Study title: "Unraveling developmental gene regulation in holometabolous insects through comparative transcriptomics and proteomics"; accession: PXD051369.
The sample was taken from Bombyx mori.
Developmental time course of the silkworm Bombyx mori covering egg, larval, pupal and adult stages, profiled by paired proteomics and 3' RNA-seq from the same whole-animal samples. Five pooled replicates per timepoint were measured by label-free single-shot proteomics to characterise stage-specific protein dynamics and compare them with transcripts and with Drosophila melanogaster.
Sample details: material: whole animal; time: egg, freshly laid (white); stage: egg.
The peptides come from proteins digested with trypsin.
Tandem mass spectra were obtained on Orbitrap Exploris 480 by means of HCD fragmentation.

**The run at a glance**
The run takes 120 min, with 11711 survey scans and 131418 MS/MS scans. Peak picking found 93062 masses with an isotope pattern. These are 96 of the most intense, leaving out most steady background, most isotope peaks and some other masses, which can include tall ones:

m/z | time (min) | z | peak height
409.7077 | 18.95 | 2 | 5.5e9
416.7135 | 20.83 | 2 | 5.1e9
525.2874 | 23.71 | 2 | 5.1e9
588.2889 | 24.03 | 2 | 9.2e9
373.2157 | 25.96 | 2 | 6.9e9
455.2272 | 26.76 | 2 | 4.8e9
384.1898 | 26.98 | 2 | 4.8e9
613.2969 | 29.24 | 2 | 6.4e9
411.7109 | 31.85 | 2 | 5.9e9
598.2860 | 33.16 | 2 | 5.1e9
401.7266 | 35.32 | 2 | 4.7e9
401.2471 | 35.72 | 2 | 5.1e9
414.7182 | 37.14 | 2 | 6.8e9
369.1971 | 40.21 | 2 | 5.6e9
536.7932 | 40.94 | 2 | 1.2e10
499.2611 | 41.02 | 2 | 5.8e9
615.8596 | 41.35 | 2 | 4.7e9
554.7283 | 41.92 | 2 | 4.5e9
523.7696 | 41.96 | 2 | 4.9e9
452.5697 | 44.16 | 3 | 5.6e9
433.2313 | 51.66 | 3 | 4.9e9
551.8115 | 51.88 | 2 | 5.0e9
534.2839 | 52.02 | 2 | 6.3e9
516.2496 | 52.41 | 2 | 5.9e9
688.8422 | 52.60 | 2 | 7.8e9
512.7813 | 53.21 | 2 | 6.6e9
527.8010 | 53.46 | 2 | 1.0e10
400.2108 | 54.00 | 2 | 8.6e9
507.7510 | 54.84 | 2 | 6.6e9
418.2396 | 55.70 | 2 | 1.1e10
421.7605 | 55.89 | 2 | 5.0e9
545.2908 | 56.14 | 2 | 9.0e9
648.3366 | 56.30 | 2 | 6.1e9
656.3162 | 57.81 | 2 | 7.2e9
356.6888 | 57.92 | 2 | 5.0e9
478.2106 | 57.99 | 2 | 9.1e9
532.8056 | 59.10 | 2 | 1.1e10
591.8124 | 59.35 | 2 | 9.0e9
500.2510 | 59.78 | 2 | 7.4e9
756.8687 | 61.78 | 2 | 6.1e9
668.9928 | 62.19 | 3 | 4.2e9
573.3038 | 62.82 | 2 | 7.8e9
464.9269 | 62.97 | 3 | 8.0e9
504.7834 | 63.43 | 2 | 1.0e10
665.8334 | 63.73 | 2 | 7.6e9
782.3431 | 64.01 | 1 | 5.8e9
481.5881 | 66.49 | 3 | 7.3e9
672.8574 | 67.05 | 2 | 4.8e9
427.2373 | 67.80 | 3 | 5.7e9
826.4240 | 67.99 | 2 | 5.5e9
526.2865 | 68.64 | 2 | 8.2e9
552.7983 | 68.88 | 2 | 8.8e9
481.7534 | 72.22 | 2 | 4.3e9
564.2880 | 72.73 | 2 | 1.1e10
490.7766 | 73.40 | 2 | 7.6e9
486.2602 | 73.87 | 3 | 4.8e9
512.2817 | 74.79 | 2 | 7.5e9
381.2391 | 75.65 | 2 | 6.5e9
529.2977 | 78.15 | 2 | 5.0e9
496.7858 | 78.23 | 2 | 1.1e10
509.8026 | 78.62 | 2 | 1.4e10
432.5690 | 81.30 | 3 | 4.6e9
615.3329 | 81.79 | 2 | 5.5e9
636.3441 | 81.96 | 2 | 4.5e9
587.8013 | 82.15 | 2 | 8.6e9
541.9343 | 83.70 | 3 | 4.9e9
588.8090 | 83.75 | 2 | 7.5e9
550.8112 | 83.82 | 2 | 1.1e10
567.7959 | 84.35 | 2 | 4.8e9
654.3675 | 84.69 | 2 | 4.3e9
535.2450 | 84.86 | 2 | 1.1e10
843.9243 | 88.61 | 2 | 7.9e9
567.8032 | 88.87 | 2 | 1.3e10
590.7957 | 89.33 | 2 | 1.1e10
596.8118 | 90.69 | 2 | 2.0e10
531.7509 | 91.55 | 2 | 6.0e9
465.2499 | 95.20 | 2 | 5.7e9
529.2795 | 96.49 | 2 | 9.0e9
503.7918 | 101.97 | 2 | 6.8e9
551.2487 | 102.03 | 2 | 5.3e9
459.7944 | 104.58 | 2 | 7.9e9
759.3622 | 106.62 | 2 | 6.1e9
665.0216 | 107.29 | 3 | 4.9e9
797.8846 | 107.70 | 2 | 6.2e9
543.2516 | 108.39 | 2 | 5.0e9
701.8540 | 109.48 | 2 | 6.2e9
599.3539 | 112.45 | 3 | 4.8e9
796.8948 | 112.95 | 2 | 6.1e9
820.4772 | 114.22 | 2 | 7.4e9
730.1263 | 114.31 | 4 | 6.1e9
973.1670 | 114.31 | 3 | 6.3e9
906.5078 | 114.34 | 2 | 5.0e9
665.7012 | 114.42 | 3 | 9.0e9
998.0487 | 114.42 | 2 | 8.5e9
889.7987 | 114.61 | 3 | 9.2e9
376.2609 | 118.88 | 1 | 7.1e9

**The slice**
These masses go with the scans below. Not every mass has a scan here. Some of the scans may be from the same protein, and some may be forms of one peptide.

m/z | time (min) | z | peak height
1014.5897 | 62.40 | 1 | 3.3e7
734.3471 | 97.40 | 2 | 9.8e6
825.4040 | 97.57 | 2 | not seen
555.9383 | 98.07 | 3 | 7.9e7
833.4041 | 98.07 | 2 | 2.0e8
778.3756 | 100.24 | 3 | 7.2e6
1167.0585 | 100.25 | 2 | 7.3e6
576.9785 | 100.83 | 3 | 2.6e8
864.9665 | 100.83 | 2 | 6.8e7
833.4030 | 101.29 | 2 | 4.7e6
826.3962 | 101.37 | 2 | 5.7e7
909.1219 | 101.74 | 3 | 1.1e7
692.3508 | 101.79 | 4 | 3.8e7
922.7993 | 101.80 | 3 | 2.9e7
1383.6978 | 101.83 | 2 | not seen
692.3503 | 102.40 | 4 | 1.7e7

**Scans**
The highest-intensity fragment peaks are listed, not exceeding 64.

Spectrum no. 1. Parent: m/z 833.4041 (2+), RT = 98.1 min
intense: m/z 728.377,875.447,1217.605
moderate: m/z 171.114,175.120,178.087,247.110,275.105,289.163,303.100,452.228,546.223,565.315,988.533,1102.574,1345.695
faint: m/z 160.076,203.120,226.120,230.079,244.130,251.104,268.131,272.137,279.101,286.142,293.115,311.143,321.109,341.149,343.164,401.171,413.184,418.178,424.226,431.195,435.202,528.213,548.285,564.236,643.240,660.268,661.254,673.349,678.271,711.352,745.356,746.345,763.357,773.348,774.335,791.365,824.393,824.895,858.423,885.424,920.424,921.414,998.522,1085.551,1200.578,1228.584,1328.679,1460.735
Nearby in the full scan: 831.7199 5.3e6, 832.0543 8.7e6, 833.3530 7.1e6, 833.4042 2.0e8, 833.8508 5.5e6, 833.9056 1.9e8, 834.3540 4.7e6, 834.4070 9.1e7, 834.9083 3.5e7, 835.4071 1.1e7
Suggested sequence: (+42.01)-YDKDNLFYIYNR
P(correct): 90%
Protein: a variant or close relative of Low molecular mass lipoprotein 3 (LP3, Q00802)
Fragment matches: 875.45 y6, 728.38 y5, 1217.61 y9, 1102.57 y8, 452.23 y3, 178.09 a1, 988.53 y7, 565.32 y4, 546.22 b4-H2O, 303.10 b2-H2O, 175.12 y1, 1345.70 y10, 289.16 y2, 661.25 b5-NH3, 660.27 b5-H2O, 272.14 y2-NH3, 564.24 b4, 435.20 y3-NH3, 773.35 b6-H2O, 244.13 internal DK, 431.20 b3-H2O, 673.35 y10++, 1200.58 y9-NH3, 824.90 precursor-NH3++, 1328.68 y10-NH3, 791.37 b6, 1460.74 y11, 774.34 b6-NH3, 321.11 b2, 293.12 a2, 858.42 y6-NH3, 678.27 b5, 824.39 precursor-H2O++, 1085.55 y8-NH3, 746.35 b11++, 230.08 internal DN, 920.42 b7-H2O, 548.29 y4-NH3, 343.16 internal DNL, 311.14 internal FY, 424.23 internal LFY, 921.41 b7-NH3, 711.35 y5-NH3

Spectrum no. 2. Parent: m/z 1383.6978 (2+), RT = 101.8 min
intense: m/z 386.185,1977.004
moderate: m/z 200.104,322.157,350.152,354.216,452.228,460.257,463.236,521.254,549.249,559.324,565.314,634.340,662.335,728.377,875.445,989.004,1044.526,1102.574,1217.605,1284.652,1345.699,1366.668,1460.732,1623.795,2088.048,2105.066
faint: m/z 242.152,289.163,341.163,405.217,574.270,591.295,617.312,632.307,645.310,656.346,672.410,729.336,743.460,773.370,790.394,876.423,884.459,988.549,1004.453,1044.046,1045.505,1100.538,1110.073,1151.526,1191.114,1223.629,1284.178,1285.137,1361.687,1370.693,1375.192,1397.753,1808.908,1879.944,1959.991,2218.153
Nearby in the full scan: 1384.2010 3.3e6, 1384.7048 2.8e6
Against scan 1, this peptide measures about 1100.59 Da heavier. Shared peaks include scan 1's y3, y4, y5, y6, y8, y9, y10 and y11.
Suggested sequence: AQWYLQPAK(+57.02)YDKDNLFYIYNR
P(correct): 90%
Protein: a variant or close relative of Low molecular mass lipoprotein 3 (LP3, Q00802)
Fragment matches: 1977.00 y15, 386.19 b3, 200.10 b2, 549.25 b4, 1102.57 y8, 1345.70 y10, 662.34 b5, 989.00 y15++, 350.15 internal WY, 1623.80 y12, 452.23 y3, 322.16 internal WY-CO, 1044.53 y16-NH3++, 521.25 a4, 875.45 y6, 728.38 y5, 1460.73 y11, 2105.07 y16, 2088.05 y16-NH3, 463.24 internal WYL, 565.31 y4, 354.22 internal PAK(+57.02), 634.34 a5, 1217.61 y9, 790.39 b6, 1808.91 y13, 1375.19 precursor-NH3++, 591.30 internal QWYL, 2218.15 y17, 289.16 y2, 1879.94 y14, 1191.11 y18++, 242.15 internal LQ, 405.22 internal YLQ, 632.31 internal PAK(+57.02)YD, 645.31 b5-NH3, 773.37 b6-NH3

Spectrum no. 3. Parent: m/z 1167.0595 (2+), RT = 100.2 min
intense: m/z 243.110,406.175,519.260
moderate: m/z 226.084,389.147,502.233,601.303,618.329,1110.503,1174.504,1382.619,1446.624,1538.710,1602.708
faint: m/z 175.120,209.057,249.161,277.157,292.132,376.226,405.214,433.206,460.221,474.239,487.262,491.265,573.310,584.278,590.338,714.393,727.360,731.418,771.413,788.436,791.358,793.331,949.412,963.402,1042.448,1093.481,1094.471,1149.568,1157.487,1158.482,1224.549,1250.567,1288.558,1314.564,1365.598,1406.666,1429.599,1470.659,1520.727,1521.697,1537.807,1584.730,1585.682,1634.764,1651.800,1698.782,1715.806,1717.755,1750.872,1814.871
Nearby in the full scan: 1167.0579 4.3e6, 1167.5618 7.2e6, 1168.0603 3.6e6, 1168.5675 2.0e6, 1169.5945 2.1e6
Suggested sequence: NQYLVLGVGTNPNGDHM(+15.99)AFGVN
P(correct): 90%
Alternatives: NQYLVLGVGTNPNGDH(+15.99)MAFGVN 10%
Protein: a variant or close relative of Low molecular mass lipoprotein 3 (LP3, Q00802)
Fragment matches (best match): 406.18 b3, 243.11 b2, 519.26 b4, 618.33 b5, 226.08 b2-NH3, 1174.50 y11, 1538.71 y16-CH4SO, 1382.62 y14-CH4SO, 1446.62 y14, 502.23 b4-NH3, 1602.71 y16, 389.15 b3-NH3, 1110.50 y11-CH4SO, 601.30 b5-NH3, 1715.81 y17, 277.16 internal YL, 1651.80 y17-CH4SO, 791.36 y7, 1585.68 y16-NH3, 376.23 internal YLV, 771.41 b7-NH3, 788.44 b7, 1158.48 y11-NH3 iso1, 1429.60 y14-NH3, 727.36 y7-CH4SO, 1157.49 y11-NH3, 731.42 b6, 590.34 a5, 1698.78 y17-NH3, 1288.56 y12, 1750.87 y18-CH4SO, 405.21 internal QYL, 491.27 a4, 249.16 internal YL-CO, 292.13 internal QY, 714.39 b6-NH3, 1224.55 y12-CH4SO, 1814.87 y18, 963.40 y9

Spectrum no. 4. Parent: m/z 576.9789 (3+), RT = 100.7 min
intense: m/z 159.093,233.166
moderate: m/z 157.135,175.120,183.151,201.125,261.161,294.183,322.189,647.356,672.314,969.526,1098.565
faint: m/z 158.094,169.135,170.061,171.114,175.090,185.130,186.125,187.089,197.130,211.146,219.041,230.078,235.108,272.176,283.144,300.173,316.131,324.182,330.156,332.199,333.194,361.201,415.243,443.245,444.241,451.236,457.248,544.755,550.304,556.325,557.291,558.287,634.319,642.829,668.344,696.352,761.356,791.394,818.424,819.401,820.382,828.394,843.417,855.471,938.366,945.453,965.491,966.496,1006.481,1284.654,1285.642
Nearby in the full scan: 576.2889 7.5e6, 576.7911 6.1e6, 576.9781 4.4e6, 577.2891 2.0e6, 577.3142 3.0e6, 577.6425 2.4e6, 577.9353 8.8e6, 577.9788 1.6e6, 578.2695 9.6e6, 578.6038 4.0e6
Suggested sequence: FIALWENNK(+57.02)VYFK
P(correct): 75%
Protein: a variant or close relative of Low molecular mass lipoprotein 3 (LP3, Q00802), if the peptide is right
Fragment matches: 159.09 immonium W, 233.17 a2, 157.14 internal IA-CO, 261.16 b2, 1098.57 y8, 294.18 y2, 969.53 y7, 457.25 y3, 185.13 internal IA, 642.83 y9++, 1284.65 y9, 634.32 y9-NH3++, 332.20 b3, 316.13 internal WE, 300.17 internal LW, 855.47 y6, 272.18 internal LW-CO

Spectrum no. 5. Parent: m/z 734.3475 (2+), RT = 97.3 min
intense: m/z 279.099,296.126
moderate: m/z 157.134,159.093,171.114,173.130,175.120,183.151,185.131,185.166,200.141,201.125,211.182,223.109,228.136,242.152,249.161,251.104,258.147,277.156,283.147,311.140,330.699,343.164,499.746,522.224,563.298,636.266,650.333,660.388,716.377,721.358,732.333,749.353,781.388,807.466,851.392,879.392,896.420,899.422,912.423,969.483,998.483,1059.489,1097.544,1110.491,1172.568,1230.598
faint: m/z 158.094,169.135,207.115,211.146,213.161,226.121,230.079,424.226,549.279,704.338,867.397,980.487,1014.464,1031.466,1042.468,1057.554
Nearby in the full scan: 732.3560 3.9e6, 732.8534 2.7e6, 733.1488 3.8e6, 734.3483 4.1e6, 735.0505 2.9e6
Suggested sequence: YDKDNLFYIYN
P(correct): 99%
Protein: a variant or close relative of Low molecular mass lipoprotein 3 (LP3, Q00802)
Fragment matches: 296.13 y2, 279.10 b2, 1059.49 b8, 896.42 b7, 749.35 b6, 251.10 a2, 879.39 b7-NH3, 1172.57 b9, 343.16 internal DNL, 721.36 a6, 522.22 b4, 636.27 b5, 1042.47 b8-NH3, 424.23 internal LFY

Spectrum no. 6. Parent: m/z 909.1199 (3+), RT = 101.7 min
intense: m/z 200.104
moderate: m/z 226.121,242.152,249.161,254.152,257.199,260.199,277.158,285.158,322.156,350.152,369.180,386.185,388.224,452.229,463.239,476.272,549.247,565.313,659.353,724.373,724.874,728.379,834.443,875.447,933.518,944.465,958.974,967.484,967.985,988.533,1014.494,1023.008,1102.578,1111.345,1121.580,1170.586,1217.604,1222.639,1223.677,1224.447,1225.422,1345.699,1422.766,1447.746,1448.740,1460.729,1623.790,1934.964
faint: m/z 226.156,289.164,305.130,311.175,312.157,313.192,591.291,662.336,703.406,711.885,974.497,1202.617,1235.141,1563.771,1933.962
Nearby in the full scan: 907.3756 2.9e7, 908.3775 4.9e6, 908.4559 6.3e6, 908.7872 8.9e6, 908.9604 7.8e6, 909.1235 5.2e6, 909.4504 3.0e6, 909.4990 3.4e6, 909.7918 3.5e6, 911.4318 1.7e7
Compared with scan 2, this peptide measures about 41.04 Da lighter. The peaks in common include scan 2's y2, y3, y4, y5, y6, y9, y10 and y11. Shifted by that mass, divided by the ion's charge: that scan's y18++ to 1170.59.
Suggested sequence: AQWYLQP(+15.99)AKYDKDNLFYIYNR
P(correct): 70%
Protein: a variant or close relative of Low molecular mass lipoprotein 3 (LP3, Q00802), if the peptide is right
Fragment matches: 200.10 b2, 875.45 y6, 386.19 b3, 728.38 y5, 452.23 y3, 1102.58 b9, 1217.60 y9, 565.31 y4, 1345.70 y10, 1460.73 y11, 1623.79 b13, 549.25 b4, 463.24 internal WYL, 988.53 y7, 1170.59 y18++, 289.16 y2, 313.19 internal P(+15.99)AK, 662.34 b5

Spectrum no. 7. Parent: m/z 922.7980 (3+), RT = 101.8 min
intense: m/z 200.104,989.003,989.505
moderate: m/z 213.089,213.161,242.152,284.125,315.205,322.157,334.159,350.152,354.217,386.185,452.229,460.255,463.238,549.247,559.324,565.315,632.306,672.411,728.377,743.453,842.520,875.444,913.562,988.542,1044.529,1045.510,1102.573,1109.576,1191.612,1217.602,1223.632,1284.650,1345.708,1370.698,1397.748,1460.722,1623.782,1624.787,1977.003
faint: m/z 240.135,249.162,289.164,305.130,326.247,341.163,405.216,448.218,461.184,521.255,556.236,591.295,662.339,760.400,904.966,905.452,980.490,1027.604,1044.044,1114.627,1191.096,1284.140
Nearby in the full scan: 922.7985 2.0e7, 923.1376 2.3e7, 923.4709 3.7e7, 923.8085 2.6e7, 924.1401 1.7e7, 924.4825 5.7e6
The same neutral mass as scan 2, at another charge and at about the same time. The peaks in common include that scan's y8, y9, y10, y11, y12, y15, y15++ and y18++.
Suggested sequence: AQWYLQPAK(+57.02)YDKDNLFYIYNR
P(correct): 90%
Protein: a variant or close relative of Low molecular mass lipoprotein 3 (LP3, Q00802)
Fragment matches: 200.10 b2, 989.51 y15++ iso1, 989.00 y15++, 386.19 b3, 875.44 y6, 322.16 internal WY-CO, 350.15 internal WY, 1044.53 y16-NH3++, 728.38 y5, 1102.57 y8, 452.23 y3, 1217.60 y9, 1624.79 y12 iso1, 565.32 y4, 354.22 internal PAK(+57.02), 1623.78 y12, 1460.72 y11, 1345.71 y10, 1284.65 y19++ iso1, 1977.00 y15, 549.25 b4, 242.15 internal LQ, 463.24 internal WYL, 1109.58 y17++, 632.31 internal PAK(+57.02)YD, 988.54 y7, 1044.04 y16-H2O++, 1191.10 y18++, 904.97 y13++, 760.40 internal PAK(+57.02)YDK, 980.49 y15-NH3++, 1284.14 y19++, 591.30 internal QWYL, 662.34 b5, 521.26 a4, 405.22 internal YLQ, 289.16 y2

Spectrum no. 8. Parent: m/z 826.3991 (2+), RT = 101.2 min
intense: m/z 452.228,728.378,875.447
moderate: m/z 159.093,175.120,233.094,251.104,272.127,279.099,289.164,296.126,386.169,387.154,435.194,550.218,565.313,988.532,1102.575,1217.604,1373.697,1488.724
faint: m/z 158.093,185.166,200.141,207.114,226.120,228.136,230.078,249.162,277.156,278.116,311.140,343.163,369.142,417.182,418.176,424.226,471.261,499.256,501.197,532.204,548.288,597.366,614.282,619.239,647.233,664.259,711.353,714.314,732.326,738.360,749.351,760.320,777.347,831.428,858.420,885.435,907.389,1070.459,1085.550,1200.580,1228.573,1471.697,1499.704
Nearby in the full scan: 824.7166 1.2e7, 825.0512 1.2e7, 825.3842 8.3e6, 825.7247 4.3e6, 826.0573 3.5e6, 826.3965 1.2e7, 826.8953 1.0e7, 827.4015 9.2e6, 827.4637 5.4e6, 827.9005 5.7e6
Relative to scan 1, the neutral mass is about 14.01 Da lighter. The peaks in common include scan 1's y2, y3, y4, y5, y6, y7, y8 and y9. Shifted by that mass: that scan's b4 to 550.22, b5 to 664.26, b6 to 777.35.
Suggested sequence: YDK(+27.99)DNLFYIYNR
P(correct): 90%
Protein: a variant or close relative of Low molecular mass lipoprotein 3 (LP3, Q00802)
Fragment matches: 875.45 y6, 728.38 y5, 452.23 y3, 565.31 y4, 1217.60 y9, 1102.58 y8, 175.12 y1, 988.53 y7, 272.13 internal DK(+27.99), 435.19 b3, 289.16 y2, 279.10 b2, 1373.70 y10, 251.10 a2, 550.22 b4, 387.15 internal DK(+27.99)D, 1488.72 y11, 386.17 internal K(+27.99)DN, 647.23 b5-NH3, 777.35 b6, 343.16 internal DNL, 664.26 b5, 230.08 internal DN, 760.32 b6-NH3, 311.14 internal FY, 499.26 internal K(+27.99)DNL, 501.20 internal DK(+27.99)DN, 532.20 b4-H2O, 711.35 y5-NH3, 417.18 b3-H2O, 158.09 y1-NH3, 858.42 y6-NH3, 278.12 internal YN, 1085.55 y8-NH3, 424.23 internal LFY, 749.35 a6, 1070.46 b8-NH3, 277.16 internal YI, 548.29 y4-NH3, 200.14 internal NL-CO, 249.16 internal YI-CO, 1471.70 y11-NH3, 907.39 b7-NH3, 228.14 internal NL

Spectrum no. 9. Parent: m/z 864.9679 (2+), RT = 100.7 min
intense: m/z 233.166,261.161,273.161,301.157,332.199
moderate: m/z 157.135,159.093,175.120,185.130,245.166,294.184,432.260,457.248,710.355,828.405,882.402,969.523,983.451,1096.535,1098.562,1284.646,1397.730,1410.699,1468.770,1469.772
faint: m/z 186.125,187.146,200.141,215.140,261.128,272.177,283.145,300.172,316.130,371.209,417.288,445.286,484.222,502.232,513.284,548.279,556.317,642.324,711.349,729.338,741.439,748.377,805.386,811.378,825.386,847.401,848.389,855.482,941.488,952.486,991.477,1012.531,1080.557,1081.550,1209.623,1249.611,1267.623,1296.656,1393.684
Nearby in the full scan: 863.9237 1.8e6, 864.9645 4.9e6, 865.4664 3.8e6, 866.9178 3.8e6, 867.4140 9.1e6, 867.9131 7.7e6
Suggested sequence: FIALWENNK(+57.02)VYFK
P(correct): 90%
Protein: a variant or close relative of Low molecular mass lipoprotein 3 (LP3, Q00802)
Fragment matches: 233.17 a2, 261.16 b2, 332.20 b3, 1284.65 y9, 159.09 immonium W, 1098.56 y8, 294.18 y2, 969.52 y7, 457.25 y3, 1469.77 y11 iso1, 1468.77 y11, 157.14 internal IA-CO, 1397.73 y10, 185.13 internal IA, 300.17 internal LW, 855.48 y6, 417.29 a4, 556.32 y4, 1267.62 y9-NH3, 445.29 b4, 741.44 y5, 1081.55 y8-NH3, 513.28 internal NNK(+57.02)V, 371.21 internal ALW, 1080.56 y8-H2O, 272.18 internal LW-CO, 316.13 internal WE

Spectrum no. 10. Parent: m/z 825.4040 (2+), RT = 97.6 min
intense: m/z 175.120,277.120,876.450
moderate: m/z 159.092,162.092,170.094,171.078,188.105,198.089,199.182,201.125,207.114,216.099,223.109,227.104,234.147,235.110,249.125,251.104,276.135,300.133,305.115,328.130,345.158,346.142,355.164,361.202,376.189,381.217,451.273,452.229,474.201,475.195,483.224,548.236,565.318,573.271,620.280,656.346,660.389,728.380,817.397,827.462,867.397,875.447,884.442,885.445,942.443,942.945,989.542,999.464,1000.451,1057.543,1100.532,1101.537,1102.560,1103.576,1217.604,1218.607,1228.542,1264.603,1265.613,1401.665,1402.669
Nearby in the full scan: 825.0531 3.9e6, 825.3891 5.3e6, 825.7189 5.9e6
Compared with scan 8, the neutral mass is about 1.99 Da lighter. Shared peaks include that scan's y1, y3, y4, y5, y6 and y9. Shifted by that mass: that scan's b4 to 548.24.
Suggested sequence: (+26.02)-YDKDNLFYIYNR
P(correct): 85%
Protein: a variant or close relative of Low molecular mass lipoprotein 3 (LP3, Q00802)
Fragment matches: 277.12 a2, 175.12 y1, 875.45 y6, 728.38 y5, 452.23 y3, 305.12 b2, 1217.60 y9, 565.32 y4, 548.24 b4, 162.09 a1

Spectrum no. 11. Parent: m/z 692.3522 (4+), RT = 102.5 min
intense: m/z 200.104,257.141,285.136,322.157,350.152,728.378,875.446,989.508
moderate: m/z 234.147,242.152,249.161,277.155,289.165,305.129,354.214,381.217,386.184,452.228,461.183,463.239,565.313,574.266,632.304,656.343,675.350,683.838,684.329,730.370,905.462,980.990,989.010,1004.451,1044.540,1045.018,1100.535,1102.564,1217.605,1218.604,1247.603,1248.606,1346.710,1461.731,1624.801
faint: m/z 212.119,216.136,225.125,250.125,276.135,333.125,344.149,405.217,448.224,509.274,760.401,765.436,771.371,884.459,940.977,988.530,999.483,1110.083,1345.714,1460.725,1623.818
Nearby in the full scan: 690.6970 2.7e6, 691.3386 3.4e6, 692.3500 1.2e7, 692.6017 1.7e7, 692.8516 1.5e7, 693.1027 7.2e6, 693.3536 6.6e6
The same neutral mass as scan 2, in a different charge state. The peaks in common include scan 2's y2, y3, y4, y5, y6, y9, y11 and y15++.
Suggested sequence: AQWYLQPAK(+57.02)YDKDNLFYIYNR
P(correct): 60%
Alternatives: AQWYLQPAKYDK(+57.02)DNLFYIYNR 10%
Protein: a variant or close relative of Low molecular mass lipoprotein 3 (LP3, Q00802), if the peptide is right
Fragment matches (best match): 200.10 b2, 728.38 y5, 875.45 y6, 452.23 y3, 565.31 y4, 989.01 y15++, 386.18 b3, 463.24 internal WYL, 354.21 internal PAK(+57.02), 1218.60 y9 iso1, 289.17 y2, 1217.61 y9, 1461.73 y11 iso1, 632.30 internal PAK(+57.02)YD, 988.53 y7, 405.22 internal YLQ, 760.40 internal PAK(+57.02)YDK, 1460.73 y11

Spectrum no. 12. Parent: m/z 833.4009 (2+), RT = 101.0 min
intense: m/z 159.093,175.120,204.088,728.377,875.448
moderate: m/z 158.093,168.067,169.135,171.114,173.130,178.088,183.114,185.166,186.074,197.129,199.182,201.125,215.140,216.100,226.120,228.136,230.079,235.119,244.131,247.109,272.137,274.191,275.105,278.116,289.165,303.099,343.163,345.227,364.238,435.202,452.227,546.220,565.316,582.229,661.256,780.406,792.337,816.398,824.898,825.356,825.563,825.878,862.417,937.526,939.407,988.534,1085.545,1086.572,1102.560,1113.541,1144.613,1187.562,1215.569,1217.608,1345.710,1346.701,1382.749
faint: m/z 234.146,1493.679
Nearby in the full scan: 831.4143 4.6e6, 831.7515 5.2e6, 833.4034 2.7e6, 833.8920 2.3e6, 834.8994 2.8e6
The same precursor as scan 1, but 3 min later. The peaks in common include that scan's y2, y3, y4, y5, y6, y7, y9 and y10.
Suggested sequence: (+42.01)-YDKDNLFYIYNR
P(correct): 90%
Protein: a variant or close relative of Low molecular mass lipoprotein 3 (LP3, Q00802)
Fragment matches: 175.12 y1, 875.45 y6, 728.38 y5, 1217.61 y9, 452.23 y3, 178.09 a1, 565.32 y4, 988.53 y7, 303.10 b2-H2O, 289.17 y2, 272.14 y2-NH3, 435.20 y3-NH3, 230.08 internal DN, 343.16 internal DNL, 158.09 y1-NH3, 1085.55 y8-NH3, 824.90 precursor-NH3++, 244.13 internal DK, 546.22 b4-H2O, 278.12 internal YN, 661.26 b5-NH3, 1345.71 y10, 228.14 internal NL

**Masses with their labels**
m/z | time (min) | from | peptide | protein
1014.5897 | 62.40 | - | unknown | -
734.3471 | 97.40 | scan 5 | YDKDNLFYIYN | a variant or close relative of LP3
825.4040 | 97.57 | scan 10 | (+26.02)-YDKDNLFYIYNR | a variant or close relative of LP3
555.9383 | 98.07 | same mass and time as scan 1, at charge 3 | (+42.01)-YDKDNLFYIYNR | a variant or close relative of LP3
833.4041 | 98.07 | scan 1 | (+42.01)-YDKDNLFYIYNR | a variant or close relative of LP3
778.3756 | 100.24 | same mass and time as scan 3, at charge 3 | NQYLVLGVGTNPNGDHM(+15.99)AFGVN (site uncertain) | a variant or close relative of LP3
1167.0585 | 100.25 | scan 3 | NQYLVLGVGTNPNGDHM(+15.99)AFGVN (site uncertain) | a variant or close relative of LP3
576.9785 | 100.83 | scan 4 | FIALWENNK(+57.02)VYFK (uncertain) | a variant or close relative of LP3, if the peptide is right
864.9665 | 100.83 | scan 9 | FIALWENNK(+57.02)VYFK | a variant or close relative of LP3
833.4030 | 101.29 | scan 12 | (+42.01)-YDKDNLFYIYNR | a variant or close relative of LP3
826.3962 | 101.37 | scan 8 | YDK(+27.99)DNLFYIYNR | a variant or close relative of LP3
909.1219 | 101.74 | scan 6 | AQWYLQP(+15.99)AKYDKDNLFYIYNR (uncertain) | a variant or close relative of LP3, if the peptide is right
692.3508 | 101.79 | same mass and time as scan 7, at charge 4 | AQWYLQPAK(+57.02)YDKDNLFYIYNR | a variant or close relative of LP3
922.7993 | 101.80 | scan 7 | AQWYLQPAK(+57.02)YDKDNLFYIYNR | a variant or close relative of LP3
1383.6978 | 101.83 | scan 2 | AQWYLQPAK(+57.02)YDKDNLFYIYNR | a variant or close relative of LP3
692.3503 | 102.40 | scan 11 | AQWYLQPAK(+57.02)YDKDNLFYIYNR (uncertain) | a variant or close relative of LP3, if the peptide is right

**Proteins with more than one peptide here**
- Scans 1, 2, 3, 5, 7, 8, 9, 10 and 12: 5 peptides of Low molecular mass lipoprotein 3 (LP3, Q00802) or of its close relatives. Scans 4, 6 and 11 may belong here too.